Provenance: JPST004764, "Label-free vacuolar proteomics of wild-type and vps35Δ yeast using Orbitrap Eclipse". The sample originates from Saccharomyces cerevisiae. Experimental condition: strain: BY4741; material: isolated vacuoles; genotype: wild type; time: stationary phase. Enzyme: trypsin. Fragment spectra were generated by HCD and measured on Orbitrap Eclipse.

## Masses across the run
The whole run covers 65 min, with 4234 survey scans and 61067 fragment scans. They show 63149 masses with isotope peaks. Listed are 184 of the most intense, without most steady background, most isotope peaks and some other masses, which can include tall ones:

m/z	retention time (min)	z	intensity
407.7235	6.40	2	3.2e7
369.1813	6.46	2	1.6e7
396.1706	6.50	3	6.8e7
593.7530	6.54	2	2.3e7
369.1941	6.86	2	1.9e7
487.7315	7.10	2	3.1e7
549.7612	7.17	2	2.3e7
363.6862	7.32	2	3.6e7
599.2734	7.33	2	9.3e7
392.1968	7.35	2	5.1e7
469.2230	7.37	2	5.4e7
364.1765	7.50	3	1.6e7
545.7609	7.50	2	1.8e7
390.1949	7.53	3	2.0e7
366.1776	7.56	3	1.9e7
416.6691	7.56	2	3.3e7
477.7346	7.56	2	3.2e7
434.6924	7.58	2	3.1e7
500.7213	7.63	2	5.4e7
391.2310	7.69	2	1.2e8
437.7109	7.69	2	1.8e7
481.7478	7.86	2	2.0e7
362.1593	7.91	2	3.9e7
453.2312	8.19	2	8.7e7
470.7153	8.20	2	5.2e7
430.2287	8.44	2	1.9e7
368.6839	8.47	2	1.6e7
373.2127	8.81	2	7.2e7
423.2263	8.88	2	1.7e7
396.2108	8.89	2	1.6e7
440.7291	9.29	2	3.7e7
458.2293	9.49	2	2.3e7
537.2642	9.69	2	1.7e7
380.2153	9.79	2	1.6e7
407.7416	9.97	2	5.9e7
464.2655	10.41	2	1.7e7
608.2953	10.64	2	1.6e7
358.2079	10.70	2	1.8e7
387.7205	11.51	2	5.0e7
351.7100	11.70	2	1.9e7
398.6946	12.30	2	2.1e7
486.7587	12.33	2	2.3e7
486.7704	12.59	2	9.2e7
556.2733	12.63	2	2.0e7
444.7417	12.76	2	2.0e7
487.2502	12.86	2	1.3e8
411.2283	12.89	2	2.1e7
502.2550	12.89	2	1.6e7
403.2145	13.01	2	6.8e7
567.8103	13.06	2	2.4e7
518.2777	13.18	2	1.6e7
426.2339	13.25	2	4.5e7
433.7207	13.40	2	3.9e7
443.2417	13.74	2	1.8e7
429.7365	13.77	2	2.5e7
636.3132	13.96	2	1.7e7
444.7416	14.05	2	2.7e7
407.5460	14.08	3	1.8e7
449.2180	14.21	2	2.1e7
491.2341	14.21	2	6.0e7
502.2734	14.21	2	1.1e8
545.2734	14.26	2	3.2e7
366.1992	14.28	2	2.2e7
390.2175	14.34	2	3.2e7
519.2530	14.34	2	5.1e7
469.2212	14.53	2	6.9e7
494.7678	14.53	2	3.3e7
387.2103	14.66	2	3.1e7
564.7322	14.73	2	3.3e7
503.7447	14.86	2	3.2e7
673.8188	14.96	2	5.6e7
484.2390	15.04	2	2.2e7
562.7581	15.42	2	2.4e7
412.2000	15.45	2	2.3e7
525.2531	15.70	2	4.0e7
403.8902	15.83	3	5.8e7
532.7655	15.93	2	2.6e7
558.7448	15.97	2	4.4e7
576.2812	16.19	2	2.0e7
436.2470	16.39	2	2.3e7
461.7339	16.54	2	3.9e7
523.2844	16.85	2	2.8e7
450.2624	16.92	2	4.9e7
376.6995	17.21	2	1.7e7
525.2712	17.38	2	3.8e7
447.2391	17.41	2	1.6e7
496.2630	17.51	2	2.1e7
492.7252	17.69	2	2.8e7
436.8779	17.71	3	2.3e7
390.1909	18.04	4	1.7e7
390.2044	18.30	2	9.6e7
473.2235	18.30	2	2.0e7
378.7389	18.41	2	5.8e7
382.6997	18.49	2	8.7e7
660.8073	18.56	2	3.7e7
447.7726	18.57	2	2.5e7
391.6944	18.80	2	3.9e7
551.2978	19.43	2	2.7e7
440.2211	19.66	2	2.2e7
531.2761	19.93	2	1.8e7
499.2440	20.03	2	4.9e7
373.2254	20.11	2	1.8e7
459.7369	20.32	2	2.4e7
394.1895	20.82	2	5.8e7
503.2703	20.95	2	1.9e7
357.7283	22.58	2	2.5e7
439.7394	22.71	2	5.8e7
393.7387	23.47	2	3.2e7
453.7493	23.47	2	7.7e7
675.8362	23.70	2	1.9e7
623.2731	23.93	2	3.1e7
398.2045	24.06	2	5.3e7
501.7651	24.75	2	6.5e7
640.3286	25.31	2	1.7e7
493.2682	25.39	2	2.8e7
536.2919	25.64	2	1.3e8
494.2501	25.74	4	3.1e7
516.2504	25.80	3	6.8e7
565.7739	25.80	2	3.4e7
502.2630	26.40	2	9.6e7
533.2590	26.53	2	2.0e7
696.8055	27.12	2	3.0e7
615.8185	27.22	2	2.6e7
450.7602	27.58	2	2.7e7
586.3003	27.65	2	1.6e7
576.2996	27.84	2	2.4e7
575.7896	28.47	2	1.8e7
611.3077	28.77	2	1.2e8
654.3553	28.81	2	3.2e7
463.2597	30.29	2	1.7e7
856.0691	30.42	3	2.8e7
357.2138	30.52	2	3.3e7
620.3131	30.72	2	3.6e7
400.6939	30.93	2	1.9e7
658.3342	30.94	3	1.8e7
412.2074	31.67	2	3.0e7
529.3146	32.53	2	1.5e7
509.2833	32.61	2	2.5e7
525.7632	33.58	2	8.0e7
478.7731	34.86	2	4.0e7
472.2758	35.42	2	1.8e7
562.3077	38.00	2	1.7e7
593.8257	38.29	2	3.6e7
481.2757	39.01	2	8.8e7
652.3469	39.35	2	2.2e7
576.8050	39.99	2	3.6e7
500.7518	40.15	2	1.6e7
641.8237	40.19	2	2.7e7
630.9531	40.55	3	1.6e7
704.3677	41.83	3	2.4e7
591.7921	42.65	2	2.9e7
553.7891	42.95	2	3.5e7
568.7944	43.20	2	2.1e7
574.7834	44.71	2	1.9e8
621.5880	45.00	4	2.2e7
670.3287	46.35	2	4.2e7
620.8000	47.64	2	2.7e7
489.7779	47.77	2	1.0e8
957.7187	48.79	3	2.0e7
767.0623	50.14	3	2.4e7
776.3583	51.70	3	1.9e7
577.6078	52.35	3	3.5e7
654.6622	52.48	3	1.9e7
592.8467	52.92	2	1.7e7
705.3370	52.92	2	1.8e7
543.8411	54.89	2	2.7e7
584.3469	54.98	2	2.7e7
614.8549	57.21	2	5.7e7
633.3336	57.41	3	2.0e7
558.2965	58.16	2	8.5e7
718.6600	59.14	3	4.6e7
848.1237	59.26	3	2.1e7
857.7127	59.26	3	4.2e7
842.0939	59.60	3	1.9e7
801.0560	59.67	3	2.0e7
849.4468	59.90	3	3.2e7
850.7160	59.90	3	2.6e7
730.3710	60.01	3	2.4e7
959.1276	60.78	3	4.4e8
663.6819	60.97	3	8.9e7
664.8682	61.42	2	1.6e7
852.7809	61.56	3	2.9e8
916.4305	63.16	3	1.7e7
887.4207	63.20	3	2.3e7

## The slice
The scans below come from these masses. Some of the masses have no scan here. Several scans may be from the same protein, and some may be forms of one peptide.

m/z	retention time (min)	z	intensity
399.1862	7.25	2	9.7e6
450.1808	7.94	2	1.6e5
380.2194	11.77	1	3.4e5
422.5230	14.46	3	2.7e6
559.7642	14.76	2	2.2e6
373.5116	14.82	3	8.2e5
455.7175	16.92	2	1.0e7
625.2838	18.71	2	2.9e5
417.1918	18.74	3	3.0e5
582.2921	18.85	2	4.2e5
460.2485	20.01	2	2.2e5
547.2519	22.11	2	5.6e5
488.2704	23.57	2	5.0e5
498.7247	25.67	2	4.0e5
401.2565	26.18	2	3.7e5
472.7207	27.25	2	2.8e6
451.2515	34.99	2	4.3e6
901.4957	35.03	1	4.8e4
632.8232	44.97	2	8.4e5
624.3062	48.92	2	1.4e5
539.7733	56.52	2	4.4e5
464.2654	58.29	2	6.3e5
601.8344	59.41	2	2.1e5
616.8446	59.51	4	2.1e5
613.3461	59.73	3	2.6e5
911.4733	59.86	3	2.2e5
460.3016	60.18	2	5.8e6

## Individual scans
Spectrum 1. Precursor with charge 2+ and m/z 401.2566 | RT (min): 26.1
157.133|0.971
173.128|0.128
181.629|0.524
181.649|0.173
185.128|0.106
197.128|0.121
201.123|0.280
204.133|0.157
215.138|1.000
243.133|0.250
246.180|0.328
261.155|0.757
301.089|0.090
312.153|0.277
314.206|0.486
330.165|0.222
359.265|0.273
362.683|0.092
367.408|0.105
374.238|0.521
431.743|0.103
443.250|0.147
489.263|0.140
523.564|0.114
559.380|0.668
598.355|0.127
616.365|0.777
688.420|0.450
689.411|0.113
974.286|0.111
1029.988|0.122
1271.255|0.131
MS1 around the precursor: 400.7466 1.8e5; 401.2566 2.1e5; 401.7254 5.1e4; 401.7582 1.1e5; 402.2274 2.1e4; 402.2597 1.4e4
Proposed sequence: LESILVK
Match probability: 90%
Protein: V-type proton ATPase subunit H (VMA13, P41807) (or a close relative)
Fragment ions: 246.180 -> y2, 359.265 -> y3, 559.380 -> y5, 688.420 -> y6, 243.133 -> b2, 330.165 -> b3, 443.250 -> b4, 312.153 -> b3-H2O, 215.138 -> a2, 314.206 -> int SIL

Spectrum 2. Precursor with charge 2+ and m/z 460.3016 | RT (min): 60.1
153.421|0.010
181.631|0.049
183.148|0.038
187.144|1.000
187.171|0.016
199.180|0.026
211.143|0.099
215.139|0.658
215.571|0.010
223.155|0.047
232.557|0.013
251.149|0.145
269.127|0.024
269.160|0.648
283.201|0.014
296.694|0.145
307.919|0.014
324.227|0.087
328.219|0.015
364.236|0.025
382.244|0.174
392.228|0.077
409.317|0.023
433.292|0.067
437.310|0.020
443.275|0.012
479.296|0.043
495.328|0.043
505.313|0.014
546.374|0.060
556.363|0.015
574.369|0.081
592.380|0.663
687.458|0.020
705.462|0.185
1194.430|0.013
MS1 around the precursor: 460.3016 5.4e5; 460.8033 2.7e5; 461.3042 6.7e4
Proposed sequence: TLIPLIHL
Match probability: 99%
Protein: V-type proton ATPase subunit H (VMA13, P41807)
Fragment ions: 269.160 -> y2, 382.244 -> y3, 495.328 -> y4, 592.380 -> y5, 296.694 -> y5^2+, 705.462 -> y6, 215.139 -> b2, 328.219 -> b3, 251.149 -> y2-H2O, 364.236 -> y3-H2O, 187.144 -> a2, 183.148 -> int IP-CO, 211.143 -> int IP, 324.227 -> int LIP, 437.310 -> int LIPL

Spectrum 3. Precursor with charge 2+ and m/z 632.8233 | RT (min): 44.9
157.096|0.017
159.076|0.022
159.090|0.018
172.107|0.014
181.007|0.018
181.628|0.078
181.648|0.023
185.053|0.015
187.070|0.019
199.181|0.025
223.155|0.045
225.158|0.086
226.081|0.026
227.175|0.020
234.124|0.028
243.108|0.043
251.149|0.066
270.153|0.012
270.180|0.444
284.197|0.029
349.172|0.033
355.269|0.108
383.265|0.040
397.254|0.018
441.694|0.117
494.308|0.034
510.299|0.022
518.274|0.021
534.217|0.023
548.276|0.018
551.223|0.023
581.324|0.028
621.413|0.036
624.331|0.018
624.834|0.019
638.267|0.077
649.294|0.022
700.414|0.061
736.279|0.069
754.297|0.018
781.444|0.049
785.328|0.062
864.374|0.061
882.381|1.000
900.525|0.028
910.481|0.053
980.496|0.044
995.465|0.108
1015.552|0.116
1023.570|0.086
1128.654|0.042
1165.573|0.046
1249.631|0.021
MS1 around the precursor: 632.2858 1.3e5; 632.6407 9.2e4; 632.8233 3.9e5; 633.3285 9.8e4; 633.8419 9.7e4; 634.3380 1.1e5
Proposed sequence: VGLLPFSSDSDK
Match probability: 99%
Protein: Killer toxin-resistance protein 5 (KRE5, P22023)
Fragment ions: 349.172 -> y3, 551.223 -> y5, 638.267 -> y6, 785.328 -> y7, 882.381 -> y8, 441.694 -> y8^2+, 995.465 -> y9, 1165.573 -> y11, 157.096 -> b2, 270.180 -> b3, 383.265 -> b4, 864.374 -> y8-H2O, 355.269 -> a4, 199.181 -> int LL-CO, 227.175 -> int LL, 284.197 -> int GLL, 534.217 -> int PFSSD

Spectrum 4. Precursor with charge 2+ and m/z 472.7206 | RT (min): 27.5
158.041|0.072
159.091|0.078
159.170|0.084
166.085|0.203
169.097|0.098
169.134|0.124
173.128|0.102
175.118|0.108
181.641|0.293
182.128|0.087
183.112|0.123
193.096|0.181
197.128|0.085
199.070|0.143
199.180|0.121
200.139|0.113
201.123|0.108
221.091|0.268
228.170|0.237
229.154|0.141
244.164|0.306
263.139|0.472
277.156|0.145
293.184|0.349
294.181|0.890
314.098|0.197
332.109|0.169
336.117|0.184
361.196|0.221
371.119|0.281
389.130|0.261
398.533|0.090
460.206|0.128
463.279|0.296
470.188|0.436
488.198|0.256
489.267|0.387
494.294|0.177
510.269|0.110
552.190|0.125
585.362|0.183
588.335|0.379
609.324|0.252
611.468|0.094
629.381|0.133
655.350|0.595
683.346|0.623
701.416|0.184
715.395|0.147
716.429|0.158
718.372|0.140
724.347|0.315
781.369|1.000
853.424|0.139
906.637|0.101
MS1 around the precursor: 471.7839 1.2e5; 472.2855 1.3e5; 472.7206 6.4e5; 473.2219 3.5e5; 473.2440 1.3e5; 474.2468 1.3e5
Proposed sequence: YGDDTVKF
Match probability: 99%
Protein: V-type proton ATPase subunit H (VMA13, P41807)
Fragment ions: 166.085 -> y1, 294.181 -> y2, 494.294 -> y4, 609.324 -> y5, 724.347 -> y6, 781.369 -> y7, 221.091 -> b2, 336.117 -> b3, 552.190 -> b5, 277.156 -> y2-NH3, 193.096 -> a2, 314.098 -> int DDT-H2O, 332.109 -> int DDT, 389.130 -> int GDDT

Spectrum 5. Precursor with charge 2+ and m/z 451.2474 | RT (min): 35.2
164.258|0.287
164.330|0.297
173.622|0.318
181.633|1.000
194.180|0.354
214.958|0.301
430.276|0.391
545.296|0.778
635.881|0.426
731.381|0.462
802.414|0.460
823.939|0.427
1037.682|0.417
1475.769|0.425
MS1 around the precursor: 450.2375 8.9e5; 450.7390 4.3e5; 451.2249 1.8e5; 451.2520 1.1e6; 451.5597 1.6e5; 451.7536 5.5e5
Proposed sequence: VAWDALAR
Match probability: 99%
Protein: V-type proton ATPase subunit H (VMA13, P41807)
Fragment ions: 430.276 -> y4, 545.296 -> y5, 731.381 -> y6, 802.414 -> y7

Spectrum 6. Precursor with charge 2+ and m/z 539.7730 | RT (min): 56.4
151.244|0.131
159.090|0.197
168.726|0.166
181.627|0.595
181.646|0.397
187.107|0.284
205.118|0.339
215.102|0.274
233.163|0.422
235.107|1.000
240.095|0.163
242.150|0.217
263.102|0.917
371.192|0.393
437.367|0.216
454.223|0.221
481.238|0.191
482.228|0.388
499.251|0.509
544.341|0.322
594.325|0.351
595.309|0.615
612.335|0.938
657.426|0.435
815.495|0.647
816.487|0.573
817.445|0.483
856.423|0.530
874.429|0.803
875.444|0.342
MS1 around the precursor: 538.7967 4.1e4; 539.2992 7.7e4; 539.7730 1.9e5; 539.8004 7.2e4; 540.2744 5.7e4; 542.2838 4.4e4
Proposed sequence: QLEQLFDVS
Match probability: 99%
Protein: V-type proton ATPase subunit H (VMA13, P41807)
Fragment ions: 205.118 -> y2, 242.150 -> b2, 371.192 -> b3, 499.251 -> b4, 612.335 -> b5, 874.429 -> b7, 187.107 -> y2-H2O, 481.238 -> b4-H2O, 482.228 -> b4-NH3, 594.325 -> b5-H2O, 595.309 -> b5-NH3, 856.423 -> b7-H2O, 215.102 -> int DV, 235.107 -> int FD-CO, 263.102 -> int FD

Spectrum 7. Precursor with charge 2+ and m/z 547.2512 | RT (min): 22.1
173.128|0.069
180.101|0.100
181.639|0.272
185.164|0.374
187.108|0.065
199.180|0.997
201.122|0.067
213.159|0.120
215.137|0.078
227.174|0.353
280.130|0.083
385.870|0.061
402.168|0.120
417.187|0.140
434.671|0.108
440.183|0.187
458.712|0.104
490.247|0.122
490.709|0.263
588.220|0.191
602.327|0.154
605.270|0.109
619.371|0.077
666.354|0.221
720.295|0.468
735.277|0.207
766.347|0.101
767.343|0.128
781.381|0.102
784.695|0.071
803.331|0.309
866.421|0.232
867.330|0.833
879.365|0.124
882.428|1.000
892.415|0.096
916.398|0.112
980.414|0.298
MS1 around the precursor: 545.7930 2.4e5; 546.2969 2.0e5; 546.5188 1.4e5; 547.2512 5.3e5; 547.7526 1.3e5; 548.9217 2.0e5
Proposed sequence: ILM[Oxidation]DSTHFN
Match probability: 99%
Protein: V-type proton ATPase subunit H (VMA13, P41807)
Fragment ions: 280.130 -> y2, 417.187 -> y3, 605.270 -> y5, 720.295 -> y6, 867.330 -> y7, 980.414 -> y8, 490.709 -> y8^2+, 227.174 -> b2, 803.331 -> y7-CH4SO, 458.712 -> y8-CH4SO^2+, 199.180 -> a2

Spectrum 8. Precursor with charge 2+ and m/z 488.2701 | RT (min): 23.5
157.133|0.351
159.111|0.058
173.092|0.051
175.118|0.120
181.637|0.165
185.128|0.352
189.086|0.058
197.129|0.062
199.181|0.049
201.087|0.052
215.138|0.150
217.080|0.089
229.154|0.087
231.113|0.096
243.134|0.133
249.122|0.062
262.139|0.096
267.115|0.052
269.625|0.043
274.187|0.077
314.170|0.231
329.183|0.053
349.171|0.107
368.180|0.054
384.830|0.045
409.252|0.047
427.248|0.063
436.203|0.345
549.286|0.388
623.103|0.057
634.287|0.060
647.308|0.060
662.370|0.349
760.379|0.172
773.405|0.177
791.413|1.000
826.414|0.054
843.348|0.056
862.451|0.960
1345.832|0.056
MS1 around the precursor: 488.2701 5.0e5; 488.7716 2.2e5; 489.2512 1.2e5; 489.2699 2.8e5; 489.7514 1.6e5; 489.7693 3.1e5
Proposed sequence: IAELLSSDK
Match probability: 99%
Protein: V-type proton ATPase subunit H (VMA13, P41807)
Fragment ions: 262.139 -> y2, 349.171 -> y3, 436.203 -> y4, 549.286 -> y5, 662.370 -> y6, 791.413 -> y7, 862.451 -> y8, 185.128 -> b2, 314.170 -> b3, 773.405 -> y7-H2O, 157.133 -> a2, 173.092 -> int AE-CO, 201.087 -> int AE, 215.138 -> int EL-CO, 243.134 -> int EL

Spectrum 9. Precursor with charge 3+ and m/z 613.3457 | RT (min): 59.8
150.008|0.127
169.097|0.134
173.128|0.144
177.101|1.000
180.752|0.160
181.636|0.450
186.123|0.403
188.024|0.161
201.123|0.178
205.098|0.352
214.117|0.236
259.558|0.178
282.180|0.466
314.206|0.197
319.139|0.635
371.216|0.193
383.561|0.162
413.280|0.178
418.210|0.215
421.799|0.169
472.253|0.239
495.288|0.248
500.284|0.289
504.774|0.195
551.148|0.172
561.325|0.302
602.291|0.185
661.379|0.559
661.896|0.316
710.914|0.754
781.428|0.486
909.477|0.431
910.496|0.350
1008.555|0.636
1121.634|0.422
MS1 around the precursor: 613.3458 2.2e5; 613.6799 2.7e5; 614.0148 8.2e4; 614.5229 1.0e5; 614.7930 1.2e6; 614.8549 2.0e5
Proposed sequence: GFNVVSLLVQNGLHNVK
Match probability: 99%
Protein: V-type proton ATPase subunit H (VMA13, P41807)
Fragment ions: 781.428 -> y7, 909.477 -> y8, 1008.555 -> y9, 504.774 -> y9^2+, 1121.634 -> y10, 561.325 -> y10^2+, 661.379 -> y12^2+, 710.914 -> y13^2+, 205.098 -> b2, 319.139 -> b3, 418.210 -> b4, 177.101 -> a2, 173.128 -> int SL-CO, 186.123 -> int NV-CO, 201.123 -> int SL, 214.117 -> int NV, 314.206 -> int SLL

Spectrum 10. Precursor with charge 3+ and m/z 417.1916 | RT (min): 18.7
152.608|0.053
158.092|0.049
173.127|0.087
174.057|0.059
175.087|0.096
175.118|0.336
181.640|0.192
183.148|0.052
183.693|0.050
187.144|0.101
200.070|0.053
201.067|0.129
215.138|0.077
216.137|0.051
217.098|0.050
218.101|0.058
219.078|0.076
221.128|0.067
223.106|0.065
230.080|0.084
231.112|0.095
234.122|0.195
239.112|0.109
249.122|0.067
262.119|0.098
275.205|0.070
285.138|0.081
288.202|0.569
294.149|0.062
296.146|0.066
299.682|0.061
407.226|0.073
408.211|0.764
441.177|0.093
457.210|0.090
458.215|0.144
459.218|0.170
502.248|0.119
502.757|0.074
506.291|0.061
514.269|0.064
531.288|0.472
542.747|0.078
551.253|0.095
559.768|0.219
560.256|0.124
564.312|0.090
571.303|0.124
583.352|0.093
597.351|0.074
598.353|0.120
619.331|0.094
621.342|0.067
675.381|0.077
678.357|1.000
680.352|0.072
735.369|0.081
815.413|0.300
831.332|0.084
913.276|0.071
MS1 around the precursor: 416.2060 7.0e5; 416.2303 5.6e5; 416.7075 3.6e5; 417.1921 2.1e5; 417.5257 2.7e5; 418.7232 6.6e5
Proposed sequence: MDSTHFNEIR
Match probability: 99%
Protein: V-type proton ATPase subunit H (VMA13, P41807)
Fragment ions: 175.118 -> y1, 288.202 -> y2, 531.288 -> y4, 678.357 -> y5, 815.413 -> y6, 408.211 -> y6^2+, 502.248 -> y8^2+, 559.768 -> y9^2+, 158.092 -> y1-NH3, 551.253 -> y9-NH3^2+, 219.078 -> a2, 234.122 -> int FN-CO, 239.112 -> int TH, 262.119 -> int FN

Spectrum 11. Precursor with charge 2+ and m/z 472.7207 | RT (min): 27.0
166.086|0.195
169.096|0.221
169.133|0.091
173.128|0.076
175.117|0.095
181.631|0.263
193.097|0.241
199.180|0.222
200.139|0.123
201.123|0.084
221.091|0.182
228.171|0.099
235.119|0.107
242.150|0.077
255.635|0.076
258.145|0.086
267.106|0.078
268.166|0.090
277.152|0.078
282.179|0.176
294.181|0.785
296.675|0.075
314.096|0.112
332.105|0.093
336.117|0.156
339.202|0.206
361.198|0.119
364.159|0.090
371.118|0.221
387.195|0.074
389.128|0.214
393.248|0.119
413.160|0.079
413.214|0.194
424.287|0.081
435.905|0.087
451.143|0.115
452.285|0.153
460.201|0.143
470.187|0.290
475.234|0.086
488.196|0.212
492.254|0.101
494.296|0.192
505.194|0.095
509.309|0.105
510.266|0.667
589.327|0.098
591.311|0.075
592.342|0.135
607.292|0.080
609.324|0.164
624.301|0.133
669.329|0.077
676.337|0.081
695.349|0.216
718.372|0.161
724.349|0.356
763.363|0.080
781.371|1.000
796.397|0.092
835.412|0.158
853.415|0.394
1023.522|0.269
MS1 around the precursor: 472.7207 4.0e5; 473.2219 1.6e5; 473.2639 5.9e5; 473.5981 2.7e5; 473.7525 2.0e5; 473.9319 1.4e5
The same precursor as scan 4 and at about the same time. Shared peaks include that scan's b2, b3, y1, y2, y4, y5, y6 and y7.
Proposed sequence: YGDDTVKF
Match probability: 99%
Protein: V-type proton ATPase subunit H (VMA13, P41807)
Fragment ions: 166.086 -> y1, 294.181 -> y2, 393.248 -> y3, 494.296 -> y4, 609.324 -> y5, 724.349 -> y6, 781.371 -> y7, 221.091 -> b2, 336.117 -> b3, 451.143 -> b4, 277.152 -> y2-NH3, 591.311 -> y5-H2O, 763.363 -> y7-H2O, 193.097 -> a2, 314.096 -> int DDT-H2O, 332.105 -> int DDT, 389.128 -> int GDDT

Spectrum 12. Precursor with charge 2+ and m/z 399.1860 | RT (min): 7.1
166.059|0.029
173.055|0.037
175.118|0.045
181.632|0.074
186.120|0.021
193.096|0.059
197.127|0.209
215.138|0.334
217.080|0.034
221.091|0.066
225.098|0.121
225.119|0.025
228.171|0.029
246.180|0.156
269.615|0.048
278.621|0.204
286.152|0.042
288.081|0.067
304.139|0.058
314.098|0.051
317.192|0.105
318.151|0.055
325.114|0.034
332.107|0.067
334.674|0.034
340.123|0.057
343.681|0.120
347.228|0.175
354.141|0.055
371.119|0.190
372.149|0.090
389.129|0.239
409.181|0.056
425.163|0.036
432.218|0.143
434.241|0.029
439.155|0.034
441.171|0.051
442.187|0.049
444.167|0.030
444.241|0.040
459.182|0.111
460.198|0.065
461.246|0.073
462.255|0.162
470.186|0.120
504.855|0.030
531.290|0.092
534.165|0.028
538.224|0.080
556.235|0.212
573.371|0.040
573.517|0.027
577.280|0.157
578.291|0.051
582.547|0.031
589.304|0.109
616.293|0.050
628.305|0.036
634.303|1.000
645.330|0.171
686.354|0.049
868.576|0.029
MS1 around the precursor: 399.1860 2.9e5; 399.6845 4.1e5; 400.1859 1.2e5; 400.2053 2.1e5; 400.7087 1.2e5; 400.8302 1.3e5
Compared with scan 4, the neutral mass is about 147.07 Da lighter. The peaks in common include scan 4's b2. Shifted by that mass: that scan's y4 to 347.228 (y3 here), y5 to 462.255 (y4 here), y6 to 577.280 (y5 here), y7 to 634.303 (y6 here).
Proposed sequence: YGDDTVK
Match probability: 99%
Protein: V-type proton ATPase subunit H (VMA13, P41807)
Fragment ions: 246.180 -> y2, 347.228 -> y3, 462.255 -> y4, 577.280 -> y5, 634.303 -> y6, 221.091 -> b2, 228.171 -> y2-H2O, 444.241 -> y4-H2O, 616.293 -> y6-H2O, 193.096 -> a2, 288.081 -> int GDD, 314.098 -> int DDT-H2O, 332.107 -> int DDT, 389.129 -> int GDDT

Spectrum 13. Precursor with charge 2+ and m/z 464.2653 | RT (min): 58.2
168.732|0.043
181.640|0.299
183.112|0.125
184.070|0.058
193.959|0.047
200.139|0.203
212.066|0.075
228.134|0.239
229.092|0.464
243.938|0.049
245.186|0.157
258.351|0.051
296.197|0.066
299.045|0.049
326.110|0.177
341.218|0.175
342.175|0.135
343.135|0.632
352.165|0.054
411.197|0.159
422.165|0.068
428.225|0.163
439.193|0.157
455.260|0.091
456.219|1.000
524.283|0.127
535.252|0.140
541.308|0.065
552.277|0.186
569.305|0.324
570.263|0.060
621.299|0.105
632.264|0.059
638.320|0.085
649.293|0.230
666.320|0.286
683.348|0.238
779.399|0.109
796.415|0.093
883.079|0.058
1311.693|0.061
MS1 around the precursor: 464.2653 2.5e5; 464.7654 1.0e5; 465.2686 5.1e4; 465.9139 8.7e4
Proposed sequence: NNNLINIL
Match probability: 99%
Protein: V-type proton ATPase subunit H (VMA13, P41807)
Fragment ions: 245.186 -> y2, 229.092 -> b2, 343.135 -> b3, 456.219 -> b4, 569.305 -> b5, 683.348 -> b6, 341.218 -> y3-H2O, 212.066 -> b2-NH3, 326.110 -> b3-NH3, 439.193 -> b4-NH3, 552.277 -> b5-NH3, 666.320 -> b6-NH3, 779.399 -> b7-NH3, 428.225 -> a4, 541.308 -> a5, 455.260 -> precursor-H2O^2+, 200.139 -> int NL-CO, 228.134 -> int NL, 342.175 -> int NNL

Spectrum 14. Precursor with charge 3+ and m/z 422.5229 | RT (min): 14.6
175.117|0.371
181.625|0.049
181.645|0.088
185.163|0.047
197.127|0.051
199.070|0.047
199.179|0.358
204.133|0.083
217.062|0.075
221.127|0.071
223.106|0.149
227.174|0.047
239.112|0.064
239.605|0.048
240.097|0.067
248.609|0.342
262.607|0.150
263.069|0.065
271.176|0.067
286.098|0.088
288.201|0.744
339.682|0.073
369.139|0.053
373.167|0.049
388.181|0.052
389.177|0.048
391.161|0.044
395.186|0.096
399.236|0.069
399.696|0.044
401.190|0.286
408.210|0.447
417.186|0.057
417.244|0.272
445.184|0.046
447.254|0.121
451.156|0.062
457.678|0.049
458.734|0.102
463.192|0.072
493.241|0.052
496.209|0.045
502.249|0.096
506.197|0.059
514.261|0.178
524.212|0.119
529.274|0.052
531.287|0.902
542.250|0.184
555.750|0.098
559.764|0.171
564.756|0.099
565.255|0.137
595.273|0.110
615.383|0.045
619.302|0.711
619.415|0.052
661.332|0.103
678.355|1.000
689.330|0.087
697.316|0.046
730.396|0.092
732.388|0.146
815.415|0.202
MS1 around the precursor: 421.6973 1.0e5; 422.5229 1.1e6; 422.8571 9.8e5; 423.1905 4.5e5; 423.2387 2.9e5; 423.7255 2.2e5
Relative to scan 10, this peptide measures about 15.99 Da heavier. Shared peaks include scan 10's y1, y2, y4, y5, y6, y6^2+, y8^2+ and y9^2+.
Proposed sequence: M[Oxidation]DSTHFNEIR
Match probability: 99%
Protein: V-type proton ATPase subunit H (VMA13, P41807)
Fragment ions: 175.117 -> y1, 288.201 -> y2, 417.244 -> y3, 531.287 -> y4, 678.355 -> y5, 339.682 -> y5^2+, 815.415 -> y6, 408.210 -> y6^2+, 458.734 -> y7^2+, 502.249 -> y8^2+, 559.764 -> y9^2+, 263.069 -> b2, 271.176 -> y2-NH3, 399.236 -> y3-H2O, 514.261 -> y4-NH3, 661.332 -> y5-NH3, 399.696 -> y6-NH3^2+, 493.241 -> y8-H2O^2+, 199.070 -> b2-CH4SO, 524.212 -> b5-CH4SO, 401.190 -> precursor-CH4SO^3+, 239.112 -> int TH, 391.161 -> int FNE

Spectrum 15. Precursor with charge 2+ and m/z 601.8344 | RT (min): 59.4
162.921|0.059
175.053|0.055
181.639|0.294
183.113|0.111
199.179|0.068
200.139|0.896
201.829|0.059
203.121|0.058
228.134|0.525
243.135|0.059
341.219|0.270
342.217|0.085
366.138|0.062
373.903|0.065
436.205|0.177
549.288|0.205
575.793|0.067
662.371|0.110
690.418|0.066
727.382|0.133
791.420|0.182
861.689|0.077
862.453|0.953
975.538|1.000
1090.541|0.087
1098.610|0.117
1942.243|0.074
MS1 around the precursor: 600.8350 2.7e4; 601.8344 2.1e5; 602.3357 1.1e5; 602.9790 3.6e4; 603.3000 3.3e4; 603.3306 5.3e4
Relative to scan 8, the neutral mass is about 227.13 Da heavier. Recurring here: that scan's y4, y5, y6, y7 and y8.
Proposed sequence: NLIAELLSSDK
Match probability: 99%
Protein: V-type proton ATPase subunit H (VMA13, P41807)
Fragment ions: 436.205 -> y4, 549.288 -> y5, 662.371 -> y6, 791.420 -> y7, 862.453 -> y8, 975.538 -> y9, 228.134 -> b2, 341.219 -> b3, 200.139 -> a2, 243.135 -> int EL

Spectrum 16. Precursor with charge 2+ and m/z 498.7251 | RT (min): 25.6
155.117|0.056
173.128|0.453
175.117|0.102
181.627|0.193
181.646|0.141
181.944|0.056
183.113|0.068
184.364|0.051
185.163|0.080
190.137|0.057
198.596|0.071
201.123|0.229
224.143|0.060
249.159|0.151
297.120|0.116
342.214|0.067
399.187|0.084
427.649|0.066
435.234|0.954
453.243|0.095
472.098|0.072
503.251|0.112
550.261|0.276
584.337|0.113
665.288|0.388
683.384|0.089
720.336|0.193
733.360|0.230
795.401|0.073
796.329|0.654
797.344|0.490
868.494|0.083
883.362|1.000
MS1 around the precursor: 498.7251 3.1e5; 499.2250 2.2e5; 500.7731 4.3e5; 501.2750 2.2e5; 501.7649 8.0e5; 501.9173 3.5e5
Proposed sequence: LSMDDPYR
Match probability: 99%
Protein: Putative metabolite transport protein YDL199C (YDL199C, Q12407)
Fragment ions: 175.117 -> y1, 435.234 -> y3, 550.261 -> y4, 665.288 -> y5, 796.329 -> y6, 883.362 -> y7, 201.123 -> b2, 183.113 -> b2-H2O, 173.128 -> a2

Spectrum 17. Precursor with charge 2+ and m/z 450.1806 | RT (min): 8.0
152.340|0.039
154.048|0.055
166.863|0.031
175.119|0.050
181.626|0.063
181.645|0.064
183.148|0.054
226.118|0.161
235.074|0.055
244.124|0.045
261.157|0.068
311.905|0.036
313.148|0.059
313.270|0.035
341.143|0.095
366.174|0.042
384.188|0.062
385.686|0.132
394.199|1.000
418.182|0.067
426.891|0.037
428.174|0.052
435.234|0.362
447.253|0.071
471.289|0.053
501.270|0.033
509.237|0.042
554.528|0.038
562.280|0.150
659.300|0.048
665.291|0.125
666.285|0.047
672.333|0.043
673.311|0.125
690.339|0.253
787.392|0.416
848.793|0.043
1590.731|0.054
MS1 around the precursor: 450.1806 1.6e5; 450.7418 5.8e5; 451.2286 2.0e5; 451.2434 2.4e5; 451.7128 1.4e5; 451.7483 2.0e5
Proposed sequence: none found

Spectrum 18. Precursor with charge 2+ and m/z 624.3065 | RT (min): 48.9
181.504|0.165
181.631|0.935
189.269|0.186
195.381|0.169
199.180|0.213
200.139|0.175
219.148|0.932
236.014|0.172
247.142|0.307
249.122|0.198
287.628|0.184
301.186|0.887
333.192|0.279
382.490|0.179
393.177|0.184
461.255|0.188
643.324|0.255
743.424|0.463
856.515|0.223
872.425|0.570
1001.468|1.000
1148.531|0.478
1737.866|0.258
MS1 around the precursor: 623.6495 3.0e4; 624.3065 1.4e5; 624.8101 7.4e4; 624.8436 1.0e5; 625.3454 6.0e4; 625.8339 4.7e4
Proposed sequence: VFETQYFWK
Match probability: 99%
Protein: Nucleoporin NUP85 (NUP85, P46673)
Fragment ions: 333.192 -> y2, 643.324 -> y4, 872.425 -> y6, 1001.468 -> y7, 1148.531 -> y8, 247.142 -> b2, 219.148 -> a2
Further peaks fit a co-eluting peptide: SASFLTEVIPGK, 2+, precursor 624.85. Ions: 301.186 -> y3, 393.177 -> b4, 743.424 -> y7, 856.515 -> y8

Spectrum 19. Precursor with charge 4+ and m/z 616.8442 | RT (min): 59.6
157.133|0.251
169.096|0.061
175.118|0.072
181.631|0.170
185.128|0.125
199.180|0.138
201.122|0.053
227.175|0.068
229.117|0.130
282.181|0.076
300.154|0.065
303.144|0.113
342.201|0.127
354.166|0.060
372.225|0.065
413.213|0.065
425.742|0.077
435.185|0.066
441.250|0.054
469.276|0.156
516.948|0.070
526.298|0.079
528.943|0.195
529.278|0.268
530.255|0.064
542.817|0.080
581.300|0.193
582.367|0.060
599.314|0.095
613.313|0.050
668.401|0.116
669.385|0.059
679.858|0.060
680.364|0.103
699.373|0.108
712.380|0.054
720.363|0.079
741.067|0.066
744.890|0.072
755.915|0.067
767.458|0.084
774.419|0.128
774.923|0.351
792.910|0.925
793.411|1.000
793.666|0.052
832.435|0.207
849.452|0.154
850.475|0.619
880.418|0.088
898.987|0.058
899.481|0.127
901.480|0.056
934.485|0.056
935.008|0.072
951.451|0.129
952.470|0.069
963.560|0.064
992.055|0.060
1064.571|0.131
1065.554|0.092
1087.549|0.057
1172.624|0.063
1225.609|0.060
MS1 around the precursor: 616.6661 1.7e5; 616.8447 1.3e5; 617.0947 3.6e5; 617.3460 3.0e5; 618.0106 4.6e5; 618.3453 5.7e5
Proposed sequence: LLQELAVIPEYRDVIWLHEK
Match probability: 90%
Protein: V-type proton ATPase subunit H (VMA13, P41807)
Fragment ions: 413.213 -> y3, 526.298 -> y4, 712.380 -> y5, 679.858 -> y10^2+, 792.910 -> y12^2+, 528.943 -> y12^3+, 849.452 -> y13^2+, 898.987 -> y14^2+, 227.175 -> b2, 668.401 -> b6, 767.458 -> b7, 199.180 -> a2, 529.278 -> y12^3+ iso1, 793.411 -> y12^2+ iso1

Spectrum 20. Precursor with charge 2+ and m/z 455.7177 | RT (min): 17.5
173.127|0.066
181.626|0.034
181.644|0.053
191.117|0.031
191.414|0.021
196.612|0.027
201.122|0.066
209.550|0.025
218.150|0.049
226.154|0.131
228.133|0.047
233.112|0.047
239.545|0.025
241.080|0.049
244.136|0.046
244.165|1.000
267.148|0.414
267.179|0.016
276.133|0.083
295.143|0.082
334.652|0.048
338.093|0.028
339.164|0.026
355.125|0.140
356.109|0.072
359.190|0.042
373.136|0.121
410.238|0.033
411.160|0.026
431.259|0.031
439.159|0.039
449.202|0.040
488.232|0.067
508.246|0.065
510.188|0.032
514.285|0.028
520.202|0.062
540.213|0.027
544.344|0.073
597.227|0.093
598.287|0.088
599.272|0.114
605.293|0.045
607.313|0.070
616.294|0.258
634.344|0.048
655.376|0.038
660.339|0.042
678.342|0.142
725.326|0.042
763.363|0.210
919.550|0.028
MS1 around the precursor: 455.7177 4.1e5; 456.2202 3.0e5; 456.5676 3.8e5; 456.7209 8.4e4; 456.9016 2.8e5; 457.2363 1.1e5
Proposed sequence: FFQEDPK
Match probability: 99%
Protein: V-type proton ATPase subunit H (VMA13, P41807)
Fragment ions: 244.165 -> y2, 359.190 -> y3, 488.232 -> y4, 616.294 -> y5, 763.363 -> y6, 295.143 -> b2, 226.154 -> y2-H2O, 598.287 -> y5-H2O, 599.272 -> y5-NH3, 267.148 -> a2, 276.133 -> int FQ, 355.125 -> int QED-H2O, 373.136 -> int QED, 520.202 -> int FQED

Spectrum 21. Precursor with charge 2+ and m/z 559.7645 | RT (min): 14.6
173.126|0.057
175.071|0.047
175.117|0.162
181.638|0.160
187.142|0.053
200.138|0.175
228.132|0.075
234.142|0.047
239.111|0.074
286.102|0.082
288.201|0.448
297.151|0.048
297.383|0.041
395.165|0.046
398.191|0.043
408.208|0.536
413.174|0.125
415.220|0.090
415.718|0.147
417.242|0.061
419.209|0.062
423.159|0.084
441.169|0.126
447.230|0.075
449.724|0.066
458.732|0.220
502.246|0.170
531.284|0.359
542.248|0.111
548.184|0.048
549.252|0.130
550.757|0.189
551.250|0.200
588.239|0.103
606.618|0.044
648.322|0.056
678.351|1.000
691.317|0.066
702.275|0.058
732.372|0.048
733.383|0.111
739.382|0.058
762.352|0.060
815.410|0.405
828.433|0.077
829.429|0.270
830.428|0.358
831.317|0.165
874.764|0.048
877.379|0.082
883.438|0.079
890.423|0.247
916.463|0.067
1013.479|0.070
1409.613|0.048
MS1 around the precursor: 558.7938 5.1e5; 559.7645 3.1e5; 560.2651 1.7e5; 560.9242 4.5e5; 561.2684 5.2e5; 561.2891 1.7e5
Relative to scan 10, this peptide measures about 131.04 Da lighter. The peaks in common include that scan's y1, y2, y4, y5, y6, y6^2+ and y8^2+.
Proposed sequence: DSTHFNEIR
Match probability: 99%
Protein: V-type proton ATPase subunit H (VMA13, P41807)
Fragment ions: 175.117 -> y1, 288.201 -> y2, 417.242 -> y3, 531.284 -> y4, 678.351 -> y5, 815.410 -> y6, 408.208 -> y6^2+, 916.463 -> y7, 458.732 -> y7^2+, 502.246 -> y8^2+, 441.169 -> b4, 588.239 -> b5, 702.275 -> b6, 831.317 -> b7, 449.724 -> y7-H2O^2+, 286.102 -> b3-H2O, 423.159 -> b4-H2O, 175.071 -> a2, 413.174 -> a4, 550.757 -> precursor-H2O^2+, 551.250 -> precursor-NH3^2+, 239.111 -> int TH

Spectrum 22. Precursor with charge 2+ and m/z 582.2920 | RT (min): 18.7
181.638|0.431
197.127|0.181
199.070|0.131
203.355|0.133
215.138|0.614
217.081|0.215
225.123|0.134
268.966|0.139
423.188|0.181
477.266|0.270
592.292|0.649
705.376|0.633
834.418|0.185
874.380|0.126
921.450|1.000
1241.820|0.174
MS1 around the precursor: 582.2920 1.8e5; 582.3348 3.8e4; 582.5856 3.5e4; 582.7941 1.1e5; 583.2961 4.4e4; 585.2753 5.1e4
Proposed sequence: ELSEIDASTAK
Match probability: 99%
Protein: V-type proton ATPase subunit H (VMA13, P41807)
Fragment ions: 477.266 -> y5, 592.292 -> y6, 705.376 -> y7, 834.418 -> y8, 921.450 -> y9, 225.123 -> b2-H2O, 215.138 -> a2, 199.070 -> int SE-H2O, 217.081 -> int SE

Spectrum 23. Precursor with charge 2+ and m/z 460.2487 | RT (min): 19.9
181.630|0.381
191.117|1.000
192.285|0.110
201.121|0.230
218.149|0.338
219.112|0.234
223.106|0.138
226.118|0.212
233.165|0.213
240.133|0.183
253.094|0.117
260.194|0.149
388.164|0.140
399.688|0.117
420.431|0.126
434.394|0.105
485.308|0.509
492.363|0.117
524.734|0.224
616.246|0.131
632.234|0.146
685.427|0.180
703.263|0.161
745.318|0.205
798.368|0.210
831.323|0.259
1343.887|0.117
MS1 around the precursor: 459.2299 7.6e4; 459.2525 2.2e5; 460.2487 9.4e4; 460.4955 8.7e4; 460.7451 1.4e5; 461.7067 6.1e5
Proposed sequence: M[Oxidation]SSIPQLK
Match probability: 90%
Protein: Killer toxin-resistance protein 5 (KRE5, P22023)
Fragment ions: 260.194 -> y2, 485.308 -> y4, 685.427 -> y6

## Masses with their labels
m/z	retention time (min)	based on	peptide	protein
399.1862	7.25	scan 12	YGDDTVK	VMA13
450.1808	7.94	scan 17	unlabelled	-
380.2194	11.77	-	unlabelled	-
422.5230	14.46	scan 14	M[Oxidation]DSTHFNEIR	VMA13
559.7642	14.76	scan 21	DSTHFNEIR	VMA13
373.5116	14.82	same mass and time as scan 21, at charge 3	DSTHFNEIR	VMA13
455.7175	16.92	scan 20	FFQEDPK	VMA13
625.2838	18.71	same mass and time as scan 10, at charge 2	MDSTHFNEIR	VMA13
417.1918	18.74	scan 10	MDSTHFNEIR	VMA13
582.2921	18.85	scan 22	ELSEIDASTAK	VMA13
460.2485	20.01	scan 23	M[Oxidation]SSIPQLK	KRE5
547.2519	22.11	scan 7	ILM[Oxidation]DSTHFN	VMA13
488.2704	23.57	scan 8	IAELLSSDK	VMA13
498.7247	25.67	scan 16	LSMDDPYR	YDL199C
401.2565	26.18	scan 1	LESILVK	VMA13 (or a close relative)
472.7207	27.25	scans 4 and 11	YGDDTVKF	VMA13
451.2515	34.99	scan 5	VAWDALAR	VMA13
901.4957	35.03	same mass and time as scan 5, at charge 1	VAWDALAR	VMA13
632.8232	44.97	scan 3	VGLLPFSSDSDK	KRE5
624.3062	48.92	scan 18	VFETQYFWK	NUP85
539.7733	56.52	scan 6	QLEQLFDVS	VMA13
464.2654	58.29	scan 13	NNNLINIL	VMA13
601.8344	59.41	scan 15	NLIAELLSSDK	VMA13
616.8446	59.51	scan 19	LLQELAVIPEYRDVIWLHEK	VMA13
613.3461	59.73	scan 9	GFNVVSLLVQNGLHNVK	VMA13
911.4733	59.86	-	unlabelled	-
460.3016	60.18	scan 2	TLIPLIHL	VMA13

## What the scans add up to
- Scans 1, 2, 4, 5, 6, 7, 8, 9, 10, 11, 12, 13, 14, 15, 19, 20, 21 and 22: 16 peptides of V-type proton ATPase subunit H (VMA13, P41807). These scans cover residues 6-17, 25-32, 35-45, 47-53, 76-83, 98-131, 143-159, 167-174 and 189-208 of its 478 residues. 1 of the peptides could also come from a close relative.
- Scans 3 and 23: 2 peptides of Killer toxin-resistance protein 5 (KRE5, P22023). These scans cover residues 232-239 and 497-508 of its 1365 residues.